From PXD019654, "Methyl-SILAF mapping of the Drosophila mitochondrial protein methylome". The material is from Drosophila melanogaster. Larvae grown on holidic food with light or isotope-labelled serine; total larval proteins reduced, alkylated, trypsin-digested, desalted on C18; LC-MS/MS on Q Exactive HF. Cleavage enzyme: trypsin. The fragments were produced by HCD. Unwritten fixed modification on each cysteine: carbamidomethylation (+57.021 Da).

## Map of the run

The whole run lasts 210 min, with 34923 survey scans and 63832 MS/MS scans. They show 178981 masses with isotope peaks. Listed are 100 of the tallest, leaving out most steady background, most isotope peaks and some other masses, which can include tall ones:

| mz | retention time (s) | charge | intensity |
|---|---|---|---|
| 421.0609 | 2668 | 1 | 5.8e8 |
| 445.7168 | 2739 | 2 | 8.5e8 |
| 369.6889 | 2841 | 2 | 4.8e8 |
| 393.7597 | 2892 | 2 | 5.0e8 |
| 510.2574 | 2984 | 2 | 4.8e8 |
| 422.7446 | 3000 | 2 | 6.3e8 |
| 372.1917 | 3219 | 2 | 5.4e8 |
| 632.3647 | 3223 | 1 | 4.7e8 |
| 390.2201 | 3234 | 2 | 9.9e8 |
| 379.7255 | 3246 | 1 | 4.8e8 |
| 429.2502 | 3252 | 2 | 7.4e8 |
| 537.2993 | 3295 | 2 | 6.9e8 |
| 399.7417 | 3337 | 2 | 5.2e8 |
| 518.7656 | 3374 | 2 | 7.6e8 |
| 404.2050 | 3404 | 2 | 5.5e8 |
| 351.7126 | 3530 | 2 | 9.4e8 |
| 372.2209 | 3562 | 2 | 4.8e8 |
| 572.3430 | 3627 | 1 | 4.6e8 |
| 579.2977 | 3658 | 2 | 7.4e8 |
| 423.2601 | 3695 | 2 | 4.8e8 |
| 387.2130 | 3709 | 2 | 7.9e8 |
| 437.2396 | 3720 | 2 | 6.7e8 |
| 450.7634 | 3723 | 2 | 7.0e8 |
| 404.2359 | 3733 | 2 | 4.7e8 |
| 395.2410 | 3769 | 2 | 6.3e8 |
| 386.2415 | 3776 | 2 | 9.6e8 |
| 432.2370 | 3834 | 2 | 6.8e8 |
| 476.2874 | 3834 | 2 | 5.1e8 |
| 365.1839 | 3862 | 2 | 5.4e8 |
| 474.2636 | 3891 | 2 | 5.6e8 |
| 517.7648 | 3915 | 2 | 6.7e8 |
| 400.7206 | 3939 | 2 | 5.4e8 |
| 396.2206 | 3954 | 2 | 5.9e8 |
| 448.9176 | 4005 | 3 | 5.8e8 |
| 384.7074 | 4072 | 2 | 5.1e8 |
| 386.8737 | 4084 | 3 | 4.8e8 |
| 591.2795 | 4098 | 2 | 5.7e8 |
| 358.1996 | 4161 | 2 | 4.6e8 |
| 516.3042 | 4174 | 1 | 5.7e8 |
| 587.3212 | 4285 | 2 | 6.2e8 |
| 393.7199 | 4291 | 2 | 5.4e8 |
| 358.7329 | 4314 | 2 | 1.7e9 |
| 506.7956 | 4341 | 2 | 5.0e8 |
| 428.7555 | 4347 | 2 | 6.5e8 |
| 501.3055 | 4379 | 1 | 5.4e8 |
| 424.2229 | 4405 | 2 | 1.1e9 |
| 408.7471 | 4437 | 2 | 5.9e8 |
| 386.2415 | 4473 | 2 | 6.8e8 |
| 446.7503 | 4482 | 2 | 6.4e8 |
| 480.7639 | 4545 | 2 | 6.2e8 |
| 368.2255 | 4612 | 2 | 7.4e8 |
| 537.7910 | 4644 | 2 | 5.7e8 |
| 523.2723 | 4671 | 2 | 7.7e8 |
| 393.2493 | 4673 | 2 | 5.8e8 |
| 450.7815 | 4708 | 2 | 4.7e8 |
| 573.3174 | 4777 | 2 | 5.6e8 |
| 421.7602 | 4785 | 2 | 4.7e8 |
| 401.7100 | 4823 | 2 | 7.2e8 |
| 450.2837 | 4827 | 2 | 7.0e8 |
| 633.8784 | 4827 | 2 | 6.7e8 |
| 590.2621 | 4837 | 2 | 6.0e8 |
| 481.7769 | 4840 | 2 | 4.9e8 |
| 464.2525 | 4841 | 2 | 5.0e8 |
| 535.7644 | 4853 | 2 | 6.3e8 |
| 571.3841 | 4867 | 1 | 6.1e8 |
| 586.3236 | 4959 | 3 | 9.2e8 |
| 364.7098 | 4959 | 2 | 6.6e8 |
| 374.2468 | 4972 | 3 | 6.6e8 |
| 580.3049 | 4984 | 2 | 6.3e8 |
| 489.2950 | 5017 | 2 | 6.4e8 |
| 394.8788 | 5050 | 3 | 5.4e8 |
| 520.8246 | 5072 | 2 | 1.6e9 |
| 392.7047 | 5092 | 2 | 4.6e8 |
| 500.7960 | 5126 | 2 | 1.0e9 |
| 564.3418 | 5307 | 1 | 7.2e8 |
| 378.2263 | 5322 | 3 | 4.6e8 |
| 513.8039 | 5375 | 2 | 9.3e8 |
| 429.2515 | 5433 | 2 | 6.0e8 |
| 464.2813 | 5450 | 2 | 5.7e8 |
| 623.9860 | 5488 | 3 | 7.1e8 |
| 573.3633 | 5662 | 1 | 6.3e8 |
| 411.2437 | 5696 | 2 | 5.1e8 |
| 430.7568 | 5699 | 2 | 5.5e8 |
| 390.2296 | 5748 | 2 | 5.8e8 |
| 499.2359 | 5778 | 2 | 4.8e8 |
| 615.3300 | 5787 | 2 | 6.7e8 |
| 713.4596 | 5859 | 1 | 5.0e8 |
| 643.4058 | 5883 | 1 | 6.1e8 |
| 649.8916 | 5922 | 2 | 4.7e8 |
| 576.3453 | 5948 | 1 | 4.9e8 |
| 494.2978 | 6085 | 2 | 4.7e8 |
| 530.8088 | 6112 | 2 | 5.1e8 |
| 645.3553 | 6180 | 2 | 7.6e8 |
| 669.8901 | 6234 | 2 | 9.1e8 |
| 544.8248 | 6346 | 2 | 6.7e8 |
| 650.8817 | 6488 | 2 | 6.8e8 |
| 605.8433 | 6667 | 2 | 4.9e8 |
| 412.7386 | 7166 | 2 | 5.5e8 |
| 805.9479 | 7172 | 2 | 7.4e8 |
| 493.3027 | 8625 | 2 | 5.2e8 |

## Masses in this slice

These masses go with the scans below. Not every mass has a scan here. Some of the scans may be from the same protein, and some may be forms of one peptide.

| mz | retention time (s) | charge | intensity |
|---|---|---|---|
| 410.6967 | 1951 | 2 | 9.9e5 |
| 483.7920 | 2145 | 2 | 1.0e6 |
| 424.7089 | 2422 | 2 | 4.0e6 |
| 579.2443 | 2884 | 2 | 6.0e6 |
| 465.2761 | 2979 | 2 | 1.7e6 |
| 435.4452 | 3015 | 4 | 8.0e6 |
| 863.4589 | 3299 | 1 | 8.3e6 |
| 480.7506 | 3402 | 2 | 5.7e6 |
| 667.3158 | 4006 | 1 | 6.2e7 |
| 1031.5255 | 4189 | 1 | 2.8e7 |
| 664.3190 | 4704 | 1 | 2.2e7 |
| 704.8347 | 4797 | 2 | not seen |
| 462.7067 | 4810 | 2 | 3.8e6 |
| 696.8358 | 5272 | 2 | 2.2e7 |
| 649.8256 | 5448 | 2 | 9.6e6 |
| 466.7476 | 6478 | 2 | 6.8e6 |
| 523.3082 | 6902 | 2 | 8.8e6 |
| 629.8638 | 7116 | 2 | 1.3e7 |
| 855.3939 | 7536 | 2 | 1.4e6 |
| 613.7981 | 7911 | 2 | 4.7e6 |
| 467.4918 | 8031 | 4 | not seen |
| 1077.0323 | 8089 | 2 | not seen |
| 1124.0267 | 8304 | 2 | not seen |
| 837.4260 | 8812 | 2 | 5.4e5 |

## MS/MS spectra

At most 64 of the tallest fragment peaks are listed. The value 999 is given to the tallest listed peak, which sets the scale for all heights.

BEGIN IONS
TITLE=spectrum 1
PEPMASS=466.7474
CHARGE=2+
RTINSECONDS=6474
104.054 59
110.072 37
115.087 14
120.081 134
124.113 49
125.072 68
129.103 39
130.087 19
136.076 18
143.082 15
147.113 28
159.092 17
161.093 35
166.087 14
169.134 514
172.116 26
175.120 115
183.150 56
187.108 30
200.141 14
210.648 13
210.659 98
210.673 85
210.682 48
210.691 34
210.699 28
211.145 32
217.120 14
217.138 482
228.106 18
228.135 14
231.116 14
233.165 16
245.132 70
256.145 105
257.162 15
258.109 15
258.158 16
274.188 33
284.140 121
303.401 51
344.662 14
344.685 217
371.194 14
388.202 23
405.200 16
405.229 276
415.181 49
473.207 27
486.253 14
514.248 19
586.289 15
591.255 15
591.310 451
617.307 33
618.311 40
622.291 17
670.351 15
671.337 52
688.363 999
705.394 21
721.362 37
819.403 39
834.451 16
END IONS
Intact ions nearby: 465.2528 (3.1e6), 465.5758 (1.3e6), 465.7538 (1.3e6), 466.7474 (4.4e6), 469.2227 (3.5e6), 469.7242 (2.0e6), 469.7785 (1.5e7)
Marked peaks: [(175.12, "y1"), (274.19, "y2"), (405.23, "y3"), (591.31, "y4"), (688.36, "y5"), (344.69, "y5^2"), (819.40, "y6"), (245.13, "b2"), (257.16, "y2-NH3"), (388.20, "y3-NH3"), (671.34, "y5-NH3"), (217.14, "a2"), (231.12, "int(MV)"), (256.15, "int(PW-CO)"), (284.14, "int(PW)"), (415.18, "int(MPW)"), (514.25, "int(PWMV)"), (104.05, "M immonium"), (159.09, "W immonium")]
Sequence: IMPWMVR (99%)

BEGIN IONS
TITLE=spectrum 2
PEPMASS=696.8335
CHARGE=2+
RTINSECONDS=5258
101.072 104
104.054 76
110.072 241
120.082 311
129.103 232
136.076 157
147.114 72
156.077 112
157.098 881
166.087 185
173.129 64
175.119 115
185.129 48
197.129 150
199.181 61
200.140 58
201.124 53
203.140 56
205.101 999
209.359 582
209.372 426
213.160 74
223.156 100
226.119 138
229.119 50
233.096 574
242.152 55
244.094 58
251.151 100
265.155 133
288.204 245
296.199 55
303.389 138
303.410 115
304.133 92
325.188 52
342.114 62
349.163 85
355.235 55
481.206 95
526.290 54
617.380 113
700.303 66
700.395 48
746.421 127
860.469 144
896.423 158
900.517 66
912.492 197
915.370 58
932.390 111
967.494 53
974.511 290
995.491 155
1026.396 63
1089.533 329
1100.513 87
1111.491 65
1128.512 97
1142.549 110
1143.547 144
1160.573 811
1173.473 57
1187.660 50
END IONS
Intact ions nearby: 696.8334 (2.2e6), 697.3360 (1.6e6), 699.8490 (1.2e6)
Marked peaks: [(166.09, "y1"), (265.16, "y2"), (617.38, "y5"), (746.42, "y6"), (860.47, "y7"), (974.51, "y8"), (1089.53, "y9"), (1160.57, "y10"), (233.10, "b2"), (304.13, "b3"), (932.39, "b8"), (1128.51, "b10"), (1143.55, "y10-NH3"), (915.37, "b8-NH3"), (1111.49, "b10-NH3"), (205.10, "a2"), (1100.51, "a10"), (197.13, "int(PV)"), (244.09, "int(NE)"), (296.20, "int(PVV)"), (104.05, "M immonium"), (120.08, "F immonium")]
Sequence: TMADNNERPVVF (99%)

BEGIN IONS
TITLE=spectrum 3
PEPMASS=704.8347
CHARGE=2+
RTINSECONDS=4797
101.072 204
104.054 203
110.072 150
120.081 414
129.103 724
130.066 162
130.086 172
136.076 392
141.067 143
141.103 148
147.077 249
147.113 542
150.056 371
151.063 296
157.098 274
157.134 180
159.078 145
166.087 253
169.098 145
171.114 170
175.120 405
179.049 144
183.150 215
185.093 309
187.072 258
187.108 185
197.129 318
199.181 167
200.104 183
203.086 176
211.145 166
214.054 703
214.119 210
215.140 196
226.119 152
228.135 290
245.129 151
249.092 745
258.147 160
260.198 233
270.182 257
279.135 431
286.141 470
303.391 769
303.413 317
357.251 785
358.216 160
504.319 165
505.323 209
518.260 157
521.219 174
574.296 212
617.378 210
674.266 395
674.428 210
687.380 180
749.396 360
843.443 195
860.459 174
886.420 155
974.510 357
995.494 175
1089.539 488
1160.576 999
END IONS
Relative to scan 2, this peptide measures about 16.00 Da heavier. Recurring here: scan 2's y1, y5, y7, y8, y9 and y10. Moved by the same mass: that scan's b2 to 249.09.
Marked peaks: [(166.09, "y1"), (617.38, "y5"), (860.46, "y7"), (974.51, "y8"), (1089.54, "y9"), (1160.58, "y10"), (249.09, "b2"), (843.44, "y7-NH3"), (185.09, "b2-CH4SO"), (104.05, "M immonium"), (120.08, "F immonium")]
Sequence: TM(+15.99)ADNNERPVVF (99%)

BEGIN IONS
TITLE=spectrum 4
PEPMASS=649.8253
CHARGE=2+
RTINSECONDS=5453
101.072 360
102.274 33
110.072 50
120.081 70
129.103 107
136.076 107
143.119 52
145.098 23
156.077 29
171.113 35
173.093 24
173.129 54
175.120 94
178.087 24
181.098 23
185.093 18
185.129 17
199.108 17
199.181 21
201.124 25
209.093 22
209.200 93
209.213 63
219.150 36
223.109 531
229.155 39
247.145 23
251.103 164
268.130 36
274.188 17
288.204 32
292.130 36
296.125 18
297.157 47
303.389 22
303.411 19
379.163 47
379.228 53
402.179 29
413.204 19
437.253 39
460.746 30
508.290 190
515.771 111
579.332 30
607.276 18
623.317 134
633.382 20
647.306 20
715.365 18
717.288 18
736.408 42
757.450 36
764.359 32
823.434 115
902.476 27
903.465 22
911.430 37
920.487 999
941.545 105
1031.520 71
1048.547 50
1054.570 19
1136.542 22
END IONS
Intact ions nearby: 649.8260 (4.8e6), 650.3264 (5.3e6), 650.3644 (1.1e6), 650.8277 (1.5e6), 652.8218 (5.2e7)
Marked peaks: [(175.12, "y1"), (274.19, "y2"), (437.25, "y3"), (508.29, "y4"), (623.32, "y5"), (736.41, "y6"), (823.43, "y7"), (920.49, "y8"), (460.75, "y8^2"), (1048.55, "y9"), (251.10, "b2"), (379.16, "b3"), (902.48, "y8-H2O"), (903.47, "y8-NH3"), (1031.52, "y9-NH3"), (515.77, "y9-H2O^2"), (223.11, "a2"), (173.13, "int(SL-CO)"), (185.09, "int(PS)"), (201.12, "int(SL)"), (292.13, "int(YQ)"), (413.20, "int(PSLD)"), (647.31, "int(PSLDAY)"), (101.07, "Q immonium"), (136.08, "Y immonium")]
Sequence: SYQPSLDAYVR (99%)

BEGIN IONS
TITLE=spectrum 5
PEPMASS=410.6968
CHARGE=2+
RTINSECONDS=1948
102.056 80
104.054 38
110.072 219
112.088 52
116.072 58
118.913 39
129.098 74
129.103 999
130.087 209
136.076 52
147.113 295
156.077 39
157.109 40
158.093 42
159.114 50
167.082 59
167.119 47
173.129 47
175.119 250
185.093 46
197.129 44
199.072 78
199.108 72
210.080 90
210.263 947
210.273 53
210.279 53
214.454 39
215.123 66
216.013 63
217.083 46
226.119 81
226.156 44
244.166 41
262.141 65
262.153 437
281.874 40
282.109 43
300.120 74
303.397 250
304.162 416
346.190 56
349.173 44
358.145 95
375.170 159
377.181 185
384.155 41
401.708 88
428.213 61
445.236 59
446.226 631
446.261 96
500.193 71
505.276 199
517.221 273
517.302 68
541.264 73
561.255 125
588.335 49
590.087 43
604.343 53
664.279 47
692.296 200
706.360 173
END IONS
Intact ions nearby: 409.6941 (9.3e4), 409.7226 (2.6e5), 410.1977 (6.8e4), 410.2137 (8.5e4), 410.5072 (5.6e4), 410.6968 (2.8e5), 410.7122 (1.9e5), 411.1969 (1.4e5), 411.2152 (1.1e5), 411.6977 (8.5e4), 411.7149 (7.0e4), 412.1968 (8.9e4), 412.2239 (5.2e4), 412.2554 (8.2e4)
Marked peaks: [(147.11, "y1"), (262.14, "y2"), (349.17, "y3"), (446.23, "y4"), (561.26, "y5"), (692.30, "y6"), (375.17, "b3"), (129.10, "y1-H2O"), (130.09, "y1-NH3"), (428.21, "y4-H2O"), (358.15, "b3-NH3"), (282.11, "int(DPS-H2O)"), (300.12, "int(DPS)"), (104.05, "M immonium")]
Sequence: KMDPSDK (90%)

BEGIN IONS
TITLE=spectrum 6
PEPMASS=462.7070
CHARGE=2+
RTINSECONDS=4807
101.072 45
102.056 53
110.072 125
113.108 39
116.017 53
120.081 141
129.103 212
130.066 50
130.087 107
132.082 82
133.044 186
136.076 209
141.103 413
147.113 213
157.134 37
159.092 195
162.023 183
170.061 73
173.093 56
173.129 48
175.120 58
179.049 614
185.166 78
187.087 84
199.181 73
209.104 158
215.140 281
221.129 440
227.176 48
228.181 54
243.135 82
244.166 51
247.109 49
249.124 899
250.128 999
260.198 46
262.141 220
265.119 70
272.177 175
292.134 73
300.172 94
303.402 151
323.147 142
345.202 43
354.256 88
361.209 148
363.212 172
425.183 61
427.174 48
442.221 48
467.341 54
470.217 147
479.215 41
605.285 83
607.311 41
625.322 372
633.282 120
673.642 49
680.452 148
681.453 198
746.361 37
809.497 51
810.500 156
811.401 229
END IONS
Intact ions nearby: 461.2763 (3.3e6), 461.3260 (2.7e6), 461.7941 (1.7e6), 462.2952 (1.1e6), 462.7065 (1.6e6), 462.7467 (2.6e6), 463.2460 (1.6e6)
Marked peaks: [(179.05, "y1"), (292.13, "y2"), (209.10, "b2"), (323.15, "b3"), (470.22, "b4"), (633.28, "b5"), (746.36, "b6"), (442.22, "a4"), (605.29, "a5"), (110.07, "H immonium"), (120.08, "F immonium"), (133.04, "C(cam) immonium"), (136.08, "Y immonium")]
Sequence: AHNFYLC (95%)

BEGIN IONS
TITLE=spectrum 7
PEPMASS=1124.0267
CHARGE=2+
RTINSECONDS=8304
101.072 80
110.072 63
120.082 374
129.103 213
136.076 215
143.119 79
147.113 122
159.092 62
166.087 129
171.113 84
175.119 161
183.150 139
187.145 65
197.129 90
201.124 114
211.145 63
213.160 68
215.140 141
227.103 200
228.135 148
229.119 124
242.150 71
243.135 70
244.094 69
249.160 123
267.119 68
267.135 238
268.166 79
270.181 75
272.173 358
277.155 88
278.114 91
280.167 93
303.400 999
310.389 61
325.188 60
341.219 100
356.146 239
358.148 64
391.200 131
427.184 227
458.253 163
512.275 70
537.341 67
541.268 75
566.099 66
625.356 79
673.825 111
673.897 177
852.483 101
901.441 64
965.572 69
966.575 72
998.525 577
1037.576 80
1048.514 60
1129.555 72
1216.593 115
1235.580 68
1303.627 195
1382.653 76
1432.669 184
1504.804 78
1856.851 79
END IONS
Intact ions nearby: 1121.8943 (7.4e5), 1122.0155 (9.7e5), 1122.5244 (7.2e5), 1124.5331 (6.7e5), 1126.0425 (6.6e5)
Marked peaks: [(175.12, "y1"), (272.17, "y2"), (458.25, "y3"), (998.53, "y8"), (1129.56, "y9"), (1216.59, "y10"), (1303.63, "y11"), (1432.67, "y12"), (1856.85, "y15"), (277.16, "b2"), (391.20, "b3"), (249.16, "a2"), (120.08, "F immonium"), (136.08, "Y immonium"), (159.09, "W immonium")]
Sequence: LYNFNYESSMPASWVWPR (99%)

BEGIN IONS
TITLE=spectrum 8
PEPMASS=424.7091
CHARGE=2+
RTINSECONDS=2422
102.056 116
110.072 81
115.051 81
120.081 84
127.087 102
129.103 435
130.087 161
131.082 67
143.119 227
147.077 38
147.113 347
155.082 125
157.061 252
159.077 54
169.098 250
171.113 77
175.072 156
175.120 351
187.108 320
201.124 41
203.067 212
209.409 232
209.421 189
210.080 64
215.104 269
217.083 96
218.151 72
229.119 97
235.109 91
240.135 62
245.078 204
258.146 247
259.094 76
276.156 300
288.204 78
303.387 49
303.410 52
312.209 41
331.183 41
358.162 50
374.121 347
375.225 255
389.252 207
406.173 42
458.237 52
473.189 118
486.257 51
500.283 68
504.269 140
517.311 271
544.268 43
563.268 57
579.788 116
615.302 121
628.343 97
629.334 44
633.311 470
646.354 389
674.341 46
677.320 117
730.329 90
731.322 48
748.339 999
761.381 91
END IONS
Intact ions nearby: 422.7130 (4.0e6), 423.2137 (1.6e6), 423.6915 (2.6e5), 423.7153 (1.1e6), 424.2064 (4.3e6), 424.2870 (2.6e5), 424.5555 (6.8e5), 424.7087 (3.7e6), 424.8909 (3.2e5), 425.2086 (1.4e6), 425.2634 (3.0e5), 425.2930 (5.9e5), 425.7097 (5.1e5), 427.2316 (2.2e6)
Marked peaks: [(175.12, "y1"), (288.20, "y2"), (389.25, "y3"), (517.31, "y4"), (646.35, "y5"), (761.38, "y6"), (203.07, "b2"), (500.28, "y4-NH3"), (628.34, "y5-H2O"), (629.33, "y5-NH3"), (175.07, "a2"), (102.06, "E immonium")]
Sequence: SDEQTLR (99%)

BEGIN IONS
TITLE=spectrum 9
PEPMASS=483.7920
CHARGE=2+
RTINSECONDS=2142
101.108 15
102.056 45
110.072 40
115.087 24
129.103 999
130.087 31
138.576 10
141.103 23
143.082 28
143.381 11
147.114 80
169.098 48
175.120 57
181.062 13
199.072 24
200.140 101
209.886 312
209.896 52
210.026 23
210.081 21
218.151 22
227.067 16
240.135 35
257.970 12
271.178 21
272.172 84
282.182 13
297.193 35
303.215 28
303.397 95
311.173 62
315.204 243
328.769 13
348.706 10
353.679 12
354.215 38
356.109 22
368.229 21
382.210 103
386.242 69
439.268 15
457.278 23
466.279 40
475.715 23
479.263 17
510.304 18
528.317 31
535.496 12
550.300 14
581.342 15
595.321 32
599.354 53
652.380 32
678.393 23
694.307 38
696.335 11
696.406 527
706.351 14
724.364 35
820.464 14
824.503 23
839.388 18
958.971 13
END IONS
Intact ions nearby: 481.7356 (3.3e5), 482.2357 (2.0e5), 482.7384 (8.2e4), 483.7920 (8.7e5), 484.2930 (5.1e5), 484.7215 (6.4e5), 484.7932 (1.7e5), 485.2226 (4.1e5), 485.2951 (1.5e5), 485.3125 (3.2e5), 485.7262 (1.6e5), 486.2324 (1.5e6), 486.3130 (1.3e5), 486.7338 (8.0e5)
Marked peaks: [(175.12, "y1"), (303.22, "y2"), (466.28, "y3"), (652.38, "y5"), (315.20, "b3"), (820.46, "y7-H2O"), (297.19, "b3-H2O"), (101.11, "a1")]
Sequence: KVSVSYKR (45%); or anything else (55%)

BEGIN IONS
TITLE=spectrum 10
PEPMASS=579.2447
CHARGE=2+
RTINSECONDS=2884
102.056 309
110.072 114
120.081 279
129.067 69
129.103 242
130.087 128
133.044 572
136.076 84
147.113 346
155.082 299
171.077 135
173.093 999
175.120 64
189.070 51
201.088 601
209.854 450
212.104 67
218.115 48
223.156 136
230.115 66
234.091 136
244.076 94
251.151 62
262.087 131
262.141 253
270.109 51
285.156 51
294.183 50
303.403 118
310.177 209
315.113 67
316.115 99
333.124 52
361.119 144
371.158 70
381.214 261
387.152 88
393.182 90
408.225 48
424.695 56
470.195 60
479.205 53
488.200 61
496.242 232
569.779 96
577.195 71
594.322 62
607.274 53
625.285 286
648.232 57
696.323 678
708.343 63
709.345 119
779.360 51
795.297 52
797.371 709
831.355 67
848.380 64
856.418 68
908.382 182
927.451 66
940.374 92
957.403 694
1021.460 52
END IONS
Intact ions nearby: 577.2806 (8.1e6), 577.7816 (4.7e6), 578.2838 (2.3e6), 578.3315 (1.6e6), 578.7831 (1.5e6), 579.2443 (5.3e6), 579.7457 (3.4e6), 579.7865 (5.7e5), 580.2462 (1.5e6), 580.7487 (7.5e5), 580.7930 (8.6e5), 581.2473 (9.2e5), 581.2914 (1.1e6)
Marked peaks: [(147.11, "y1"), (310.18, "y2"), (381.21, "y3"), (496.24, "y4"), (625.29, "y5"), (696.32, "y6"), (797.37, "y7"), (957.40, "y8"), (479.21, "y8^2"), (201.09, "b2"), (361.12, "b3"), (129.10, "y1-H2O"), (130.09, "y1-NH3"), (607.27, "y5-H2O"), (779.36, "y7-H2O"), (940.37, "y8-NH3"), (470.20, "y8-H2O^2"), (173.09, "a2"), (333.12, "a3"), (234.09, "int(CT-CO)"), (244.08, "int(CT-H2O)"), (262.09, "int(CT)"), (316.12, "int(AED)"), (387.15, "int(AEDA)"), (102.06, "E immonium"), (133.04, "C(cam) immonium"), (136.08, "Y immonium")]
Sequence: AECTAEDAYK (99%)

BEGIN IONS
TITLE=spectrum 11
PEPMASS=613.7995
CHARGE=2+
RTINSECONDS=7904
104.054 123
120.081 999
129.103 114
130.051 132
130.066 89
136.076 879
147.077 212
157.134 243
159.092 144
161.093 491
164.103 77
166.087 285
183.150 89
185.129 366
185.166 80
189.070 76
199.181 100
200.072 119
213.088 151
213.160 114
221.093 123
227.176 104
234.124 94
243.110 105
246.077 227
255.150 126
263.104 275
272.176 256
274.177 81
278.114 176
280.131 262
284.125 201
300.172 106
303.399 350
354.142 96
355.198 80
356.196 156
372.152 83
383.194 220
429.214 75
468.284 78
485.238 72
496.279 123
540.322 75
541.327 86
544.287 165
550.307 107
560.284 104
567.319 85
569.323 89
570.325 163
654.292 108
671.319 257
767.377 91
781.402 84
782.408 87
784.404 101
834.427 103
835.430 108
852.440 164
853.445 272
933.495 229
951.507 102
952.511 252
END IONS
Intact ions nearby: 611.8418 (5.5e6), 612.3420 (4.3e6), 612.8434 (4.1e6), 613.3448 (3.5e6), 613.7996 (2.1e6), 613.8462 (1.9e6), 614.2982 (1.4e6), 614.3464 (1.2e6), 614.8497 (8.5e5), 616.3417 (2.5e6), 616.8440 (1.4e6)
Marked peaks: [(166.09, "y1"), (280.13, "y2"), (300.17, "b2"), (429.21, "b3"), (671.32, "b5"), (784.40, "b6"), (263.10, "y2-NH3"), (654.29, "b5-NH3"), (767.38, "b6-NH3"), (272.18, "a2"), (354.14, "int(ENQ-H2O)"), (356.20, "int(NQL)"), (372.15, "int(ENQ)"), (485.24, "int(LENQ)"), (120.08, "F immonium"), (136.08, "Y immonium"), (159.09, "W immonium")]
Sequence: WLENQLYNF (99%)

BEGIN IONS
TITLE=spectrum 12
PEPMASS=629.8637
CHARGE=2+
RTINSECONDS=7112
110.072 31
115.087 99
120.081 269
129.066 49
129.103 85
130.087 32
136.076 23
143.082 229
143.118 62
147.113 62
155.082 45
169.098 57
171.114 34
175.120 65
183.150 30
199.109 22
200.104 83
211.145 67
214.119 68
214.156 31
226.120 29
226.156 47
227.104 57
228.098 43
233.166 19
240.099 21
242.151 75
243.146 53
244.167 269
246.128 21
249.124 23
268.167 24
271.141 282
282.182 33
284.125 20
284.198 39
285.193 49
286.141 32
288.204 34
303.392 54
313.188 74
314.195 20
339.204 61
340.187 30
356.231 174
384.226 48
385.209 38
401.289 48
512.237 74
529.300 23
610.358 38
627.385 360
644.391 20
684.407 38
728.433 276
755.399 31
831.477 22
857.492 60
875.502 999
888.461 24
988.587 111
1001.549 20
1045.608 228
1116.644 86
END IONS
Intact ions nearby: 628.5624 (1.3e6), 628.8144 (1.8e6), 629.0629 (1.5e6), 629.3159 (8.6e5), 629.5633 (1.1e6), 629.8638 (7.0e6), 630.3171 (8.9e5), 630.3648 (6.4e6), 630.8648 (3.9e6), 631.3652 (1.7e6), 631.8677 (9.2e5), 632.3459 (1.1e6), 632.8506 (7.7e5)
Marked peaks: [(175.12, "y1"), (288.20, "y2"), (401.29, "y3"), (627.39, "y5"), (728.43, "y6"), (875.50, "y7"), (988.59, "y8"), (1045.61, "y9"), (1116.64, "y10"), (143.08, "b2"), (214.12, "b3"), (271.14, "b4"), (384.23, "b5"), (610.36, "y5-NH3"), (857.49, "y7-H2O"), (115.09, "a2"), (243.15, "a4"), (356.23, "a5"), (129.07, "int(AG)"), (143.12, "int(GI-CO)"), (171.11, "int(GI)"), (199.11, "int(TP)"), (200.10, "int(AAG)"), (227.10, "int(PE)"), (242.15, "int(AGI)"), (249.12, "int(FT)"), (313.19, "int(AAGI)"), (340.19, "int(PEI)"), (120.08, "F immonium")]
Sequence: AAAGIFTPEILR (99%)

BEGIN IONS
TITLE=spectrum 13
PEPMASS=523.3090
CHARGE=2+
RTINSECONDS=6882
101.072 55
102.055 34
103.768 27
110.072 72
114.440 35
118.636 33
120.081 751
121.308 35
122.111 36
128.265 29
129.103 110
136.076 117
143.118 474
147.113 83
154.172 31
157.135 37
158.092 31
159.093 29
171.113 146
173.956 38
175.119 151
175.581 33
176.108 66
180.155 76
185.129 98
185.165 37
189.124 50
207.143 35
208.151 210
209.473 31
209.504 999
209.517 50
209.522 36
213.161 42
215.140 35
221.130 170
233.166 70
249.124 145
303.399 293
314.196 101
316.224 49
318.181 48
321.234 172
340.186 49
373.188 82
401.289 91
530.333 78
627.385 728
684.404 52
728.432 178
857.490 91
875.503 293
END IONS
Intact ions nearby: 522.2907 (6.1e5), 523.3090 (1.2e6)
Against scan 12, this peptide measures about 213.11 Da lighter. Shared peaks include that scan's y1, y3, y5, y6 and y7. Shifted by that mass: that scan's b5 to 171.11 (b2 here).
Marked peaks: [(175.12, "y1"), (401.29, "y3"), (530.33, "y4"), (627.39, "y5"), (314.20, "y5^2"), (728.43, "y6"), (875.50, "y7"), (171.11, "b2"), (318.18, "b3"), (158.09, "y1-NH3"), (857.49, "y7-H2O"), (143.12, "a2"), (221.13, "int(FT-CO)"), (249.12, "int(FT)"), (340.19, "int(PEI)"), (102.06, "E immonium"), (120.08, "F immonium")]
Sequence: GIFTPEILR (99%)

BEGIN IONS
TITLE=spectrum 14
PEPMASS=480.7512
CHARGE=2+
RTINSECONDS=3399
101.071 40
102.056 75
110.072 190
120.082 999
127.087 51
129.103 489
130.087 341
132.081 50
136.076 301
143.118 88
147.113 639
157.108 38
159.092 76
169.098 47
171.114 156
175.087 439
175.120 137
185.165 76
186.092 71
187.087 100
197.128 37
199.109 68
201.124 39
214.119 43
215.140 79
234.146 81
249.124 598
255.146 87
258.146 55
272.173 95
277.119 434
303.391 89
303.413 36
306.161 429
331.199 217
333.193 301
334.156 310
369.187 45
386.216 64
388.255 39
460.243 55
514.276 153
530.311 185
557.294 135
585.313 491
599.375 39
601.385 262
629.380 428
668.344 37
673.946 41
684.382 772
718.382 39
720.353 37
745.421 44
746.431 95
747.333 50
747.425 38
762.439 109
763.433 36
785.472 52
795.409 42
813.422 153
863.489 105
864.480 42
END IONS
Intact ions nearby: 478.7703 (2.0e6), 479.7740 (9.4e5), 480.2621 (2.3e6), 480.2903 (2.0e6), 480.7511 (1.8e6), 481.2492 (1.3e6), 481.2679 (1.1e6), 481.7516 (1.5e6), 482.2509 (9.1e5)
Marked peaks: [(175.12, "y1"), (272.17, "y2"), (386.22, "y3"), (514.28, "y4"), (585.31, "y5"), (684.38, "y6"), (813.42, "y7"), (277.12, "b2"), (157.11, "y1-H2O"), (255.15, "y2-NH3"), (369.19, "y3-NH3"), (795.41, "y7-H2O"), (249.12, "a2"), (101.07, "Q immonium"), (102.06, "E immonium"), (120.08, "F immonium")]
Sequence: FEVAQNPR (99%)

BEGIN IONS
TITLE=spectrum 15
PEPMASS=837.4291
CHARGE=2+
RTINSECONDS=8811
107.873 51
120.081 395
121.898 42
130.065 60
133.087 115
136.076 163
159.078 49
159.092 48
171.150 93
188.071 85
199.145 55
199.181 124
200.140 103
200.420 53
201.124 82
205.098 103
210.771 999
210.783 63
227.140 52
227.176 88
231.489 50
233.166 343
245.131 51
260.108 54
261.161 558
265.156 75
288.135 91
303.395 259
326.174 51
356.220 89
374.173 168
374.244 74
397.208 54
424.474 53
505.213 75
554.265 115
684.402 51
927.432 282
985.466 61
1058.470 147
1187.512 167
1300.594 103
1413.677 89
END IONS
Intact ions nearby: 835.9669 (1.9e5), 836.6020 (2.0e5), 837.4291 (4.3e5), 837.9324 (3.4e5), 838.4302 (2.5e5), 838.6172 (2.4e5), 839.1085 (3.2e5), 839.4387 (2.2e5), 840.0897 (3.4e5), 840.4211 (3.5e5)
Marked peaks: [(554.27, "y4"), (927.43, "y7"), (1058.47, "y8"), (1187.51, "y9"), (1300.59, "y10"), (1413.68, "y11"), (261.16, "b2"), (374.24, "b3"), (233.17, "a2"), (356.22, "int(ILE)"), (374.17, "int(LEM)"), (505.21, "int(EMPF)"), (120.08, "F immonium")]
Sequence: LFILEMPFEMFEK (80%); or anything else (20%)

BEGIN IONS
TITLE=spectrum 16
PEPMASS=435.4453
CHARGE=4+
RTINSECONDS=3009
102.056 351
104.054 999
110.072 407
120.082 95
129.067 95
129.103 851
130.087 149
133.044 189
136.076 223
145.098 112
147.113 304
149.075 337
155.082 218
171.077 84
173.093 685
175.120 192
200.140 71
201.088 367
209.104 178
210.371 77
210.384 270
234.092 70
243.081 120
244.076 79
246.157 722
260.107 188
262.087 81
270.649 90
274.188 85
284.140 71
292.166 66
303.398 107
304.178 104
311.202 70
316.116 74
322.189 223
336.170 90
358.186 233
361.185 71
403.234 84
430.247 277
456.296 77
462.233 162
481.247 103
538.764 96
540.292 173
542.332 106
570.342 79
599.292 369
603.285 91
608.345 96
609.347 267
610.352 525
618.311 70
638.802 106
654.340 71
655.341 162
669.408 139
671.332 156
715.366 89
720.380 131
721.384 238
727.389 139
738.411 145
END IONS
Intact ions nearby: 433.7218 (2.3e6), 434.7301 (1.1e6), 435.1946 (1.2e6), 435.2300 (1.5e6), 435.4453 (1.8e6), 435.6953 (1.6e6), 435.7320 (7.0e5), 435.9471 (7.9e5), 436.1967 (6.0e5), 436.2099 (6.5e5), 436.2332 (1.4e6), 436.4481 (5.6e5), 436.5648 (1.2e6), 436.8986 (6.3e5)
Marked peaks: [(175.12, "y1"), (246.16, "y2"), (361.19, "y3"), (462.23, "y4"), (599.29, "y5"), (727.39, "y6"), (481.25, "y8^2"), (538.76, "y9^2"), (603.29, "y10^2"), (638.80, "y11^2"), (201.09, "b2"), (173.09, "a2"), (316.12, "int(AED)"), (102.06, "E immonium"), (110.07, "H immonium"), (133.04, "C(cam) immonium"), (136.08, "Y immonium")]
Sequence: AECTAEDAYKHTDAR at M+1 (99%)

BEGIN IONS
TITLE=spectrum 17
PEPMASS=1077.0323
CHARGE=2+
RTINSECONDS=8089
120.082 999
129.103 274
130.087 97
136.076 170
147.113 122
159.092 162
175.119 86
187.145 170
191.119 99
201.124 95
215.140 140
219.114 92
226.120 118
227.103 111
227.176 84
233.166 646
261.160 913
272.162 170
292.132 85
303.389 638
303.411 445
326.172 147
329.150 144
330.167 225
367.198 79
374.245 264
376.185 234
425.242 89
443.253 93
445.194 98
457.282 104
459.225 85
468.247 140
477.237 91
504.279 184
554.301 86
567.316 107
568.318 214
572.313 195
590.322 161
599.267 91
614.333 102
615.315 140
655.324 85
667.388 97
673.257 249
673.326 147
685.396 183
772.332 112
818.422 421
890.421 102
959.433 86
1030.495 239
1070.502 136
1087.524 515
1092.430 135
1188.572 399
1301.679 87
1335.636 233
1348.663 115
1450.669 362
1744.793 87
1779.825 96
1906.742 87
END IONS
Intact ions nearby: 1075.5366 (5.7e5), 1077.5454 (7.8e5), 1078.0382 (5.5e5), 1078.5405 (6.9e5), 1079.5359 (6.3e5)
Marked peaks: [(147.11, "y1"), (376.19, "y3"), (504.28, "y4"), (1030.50, "y8"), (1087.52, "y9"), (1188.57, "y10"), (1450.67, "y12"), (1779.83, "y15"), (890.42, "y15^2"), (261.16, "b2"), (374.25, "b3"), (590.32, "b5"), (818.42, "b7"), (1335.64, "b12"), (129.10, "y1-H2O"), (130.09, "y1-NH3"), (614.33, "y5-H2O"), (615.32, "y5-NH3"), (1070.50, "y9-NH3"), (457.28, "b4-H2O"), (572.31, "b5-H2O"), (685.40, "b6-H2O"), (233.17, "a2"), (187.15, "int(LT-CO)"), (215.14, "int(LT)"), (227.18, "int(LL)"), (330.17, "int(LTD)"), (443.25, "int(LLTD)"), (445.19, "int(TDLD)"), (477.24, "int(LDFT)"), (655.32, "int(PDWQK)"), (120.08, "F immonium"), (159.09, "W immonium")]
Sequence: FLLTDLDFTGPDWQKDNK (99%)

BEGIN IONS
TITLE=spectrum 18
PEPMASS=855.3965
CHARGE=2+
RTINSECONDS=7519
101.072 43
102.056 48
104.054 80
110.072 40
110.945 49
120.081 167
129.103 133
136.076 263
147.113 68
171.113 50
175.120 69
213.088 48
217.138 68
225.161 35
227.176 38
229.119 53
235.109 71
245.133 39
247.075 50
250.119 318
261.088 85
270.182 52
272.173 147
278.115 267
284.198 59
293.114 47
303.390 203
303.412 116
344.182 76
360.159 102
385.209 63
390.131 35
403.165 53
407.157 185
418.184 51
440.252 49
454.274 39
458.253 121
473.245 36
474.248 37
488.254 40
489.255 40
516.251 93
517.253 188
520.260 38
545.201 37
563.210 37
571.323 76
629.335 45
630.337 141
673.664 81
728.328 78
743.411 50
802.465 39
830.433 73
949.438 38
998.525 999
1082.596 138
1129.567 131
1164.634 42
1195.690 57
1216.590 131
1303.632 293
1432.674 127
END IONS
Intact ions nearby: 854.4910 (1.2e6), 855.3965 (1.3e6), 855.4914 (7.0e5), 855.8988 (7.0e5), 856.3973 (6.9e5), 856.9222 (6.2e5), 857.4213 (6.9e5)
Relative to scan 7, this peptide measures about 537.26 Da lighter. Recurring here: scan 7's y1, y2, y3, y8, y9, y10, y11 and y12.
Marked peaks: [(175.12, "y1"), (272.17, "y2"), (458.25, "y3"), (830.43, "y6"), (998.53, "y8"), (1129.57, "y9"), (1216.59, "y10"), (1303.63, "y11"), (1432.67, "y12"), (278.12, "b2"), (407.16, "b3"), (261.09, "b2-NH3"), (390.13, "b3-NH3"), (563.21, "b5-H2O"), (250.12, "a2"), (293.11, "int(YE)"), (403.17, "int(SSMP)"), (102.06, "E immonium"), (104.05, "M immonium"), (136.08, "Y immonium")]
Sequence: NYESSMPASWVWPR (99%)

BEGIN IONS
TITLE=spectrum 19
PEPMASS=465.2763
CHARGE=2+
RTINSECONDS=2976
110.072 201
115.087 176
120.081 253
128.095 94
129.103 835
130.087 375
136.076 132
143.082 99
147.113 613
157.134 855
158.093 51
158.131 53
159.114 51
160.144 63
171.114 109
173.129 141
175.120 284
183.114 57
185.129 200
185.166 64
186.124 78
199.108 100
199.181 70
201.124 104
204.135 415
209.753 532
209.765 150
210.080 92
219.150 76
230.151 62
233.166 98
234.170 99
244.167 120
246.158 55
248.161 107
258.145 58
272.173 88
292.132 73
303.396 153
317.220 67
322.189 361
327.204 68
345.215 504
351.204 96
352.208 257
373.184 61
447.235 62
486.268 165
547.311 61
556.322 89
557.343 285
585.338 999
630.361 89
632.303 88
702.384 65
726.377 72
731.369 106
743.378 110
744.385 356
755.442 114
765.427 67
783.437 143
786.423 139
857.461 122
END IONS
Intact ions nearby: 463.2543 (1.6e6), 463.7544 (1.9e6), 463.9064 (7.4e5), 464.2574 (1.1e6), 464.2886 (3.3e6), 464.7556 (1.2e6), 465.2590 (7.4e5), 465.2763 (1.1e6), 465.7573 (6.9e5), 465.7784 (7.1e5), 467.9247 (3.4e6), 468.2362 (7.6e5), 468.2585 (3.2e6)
Marked peaks: [(147.11, "y1"), (248.16, "y2"), (345.22, "y3"), (373.18, "b3"), (486.27, "b4"), (585.34, "b5"), (783.44, "b7"), (129.10, "y1-H2O"), (130.09, "y1-NH3"), (230.15, "y2-H2O"), (327.20, "y3-H2O"), (765.43, "b7-H2O"), (557.34, "a5"), (755.44, "a7")]
Sequence: TRDLVPTK (99%)

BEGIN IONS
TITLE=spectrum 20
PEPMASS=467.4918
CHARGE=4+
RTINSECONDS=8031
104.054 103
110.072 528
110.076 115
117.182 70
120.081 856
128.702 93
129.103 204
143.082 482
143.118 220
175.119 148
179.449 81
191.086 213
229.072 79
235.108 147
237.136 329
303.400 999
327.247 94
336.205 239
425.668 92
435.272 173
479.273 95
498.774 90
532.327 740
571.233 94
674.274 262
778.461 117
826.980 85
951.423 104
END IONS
Marked peaks: [(175.12, "y1"), (435.27, "y3"), (532.33, "y4"), (778.46, "y6"), (951.42, "b8"), (191.09, "a2"), (104.05, "M immonium"), (110.07, "H immonium"), (120.08, "F immonium")]
Sequence: SMDFKDINHFVPFLR at M+1 (90%)

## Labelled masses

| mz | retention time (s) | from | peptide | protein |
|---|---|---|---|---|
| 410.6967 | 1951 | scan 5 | KMDPSDK | CREG |
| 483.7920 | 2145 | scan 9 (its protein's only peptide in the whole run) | KVSVSYKR (only a guess) | RpL7-like, if the peptide is right (rests on one peptide) |
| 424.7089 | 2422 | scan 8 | SDEQTLR | CREG |
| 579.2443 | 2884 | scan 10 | AECTAEDAYK | Men-b |
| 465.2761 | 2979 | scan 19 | TRDLVPTK | Men-b |
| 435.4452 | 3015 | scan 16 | AECTAEDAYKHTDAR at M+1 | Men-b |
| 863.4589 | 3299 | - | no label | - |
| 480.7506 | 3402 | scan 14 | FEVAQNPR | mTTF |
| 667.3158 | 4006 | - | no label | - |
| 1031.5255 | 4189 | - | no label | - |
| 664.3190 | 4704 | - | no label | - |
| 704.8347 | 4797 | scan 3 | TM(+15.99)ADNNERPVVF | Men-b |
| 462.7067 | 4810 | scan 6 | AHNFYLC | CREG |
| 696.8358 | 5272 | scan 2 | TMADNNERPVVF | Men-b |
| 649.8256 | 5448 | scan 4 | SYQPSLDAYVR | CREG |
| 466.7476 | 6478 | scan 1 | IMPWMVR | mTTF |
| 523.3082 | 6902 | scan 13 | GIFTPEILR | Men-b |
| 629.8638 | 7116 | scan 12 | AAAGIFTPEILR | Men-b |
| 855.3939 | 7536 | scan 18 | NYESSMPASWVWPR | Men-b |
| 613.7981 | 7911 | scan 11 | WLENQLYNF | Men-b |
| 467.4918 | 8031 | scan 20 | SMDFKDINHFVPFLR at M+1 | mTTF |
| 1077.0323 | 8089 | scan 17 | FLLTDLDFTGPDWQKDNK | CREG |
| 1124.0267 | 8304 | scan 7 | LYNFNYESSMPASWVWPR | Men-b |
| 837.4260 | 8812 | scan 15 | LFILEMPFEMFEK (uncertain) | mTTF, if the peptide is right |

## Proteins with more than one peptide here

- Scans 1, 14 and 20: 3 peptides of Transcription termination factor, mitochondrial (mTTF, Q9V3F3). These scans cover residues 148-162, 266-272 and 347-354 of its 410 residues. Scan 15 may belong here too.
- Scans 2, 3, 7, 10, 11, 12, 13, 16, 18 and 19: 9 peptides of Malic enzyme (Men-b, E1JIZ4). These scans cover residues 421-444, 453-467, 578-600 and 606-613 of its 624 residues.
- Scans 4, 5, 6, 8 and 17: 5 peptides of Cellular repressor of E1A-stimulated genes, isoform A (CREG, Q9VEK7). These scans cover residues 95-112, 118-124, 148-165 and 176-182 of its 211 residues.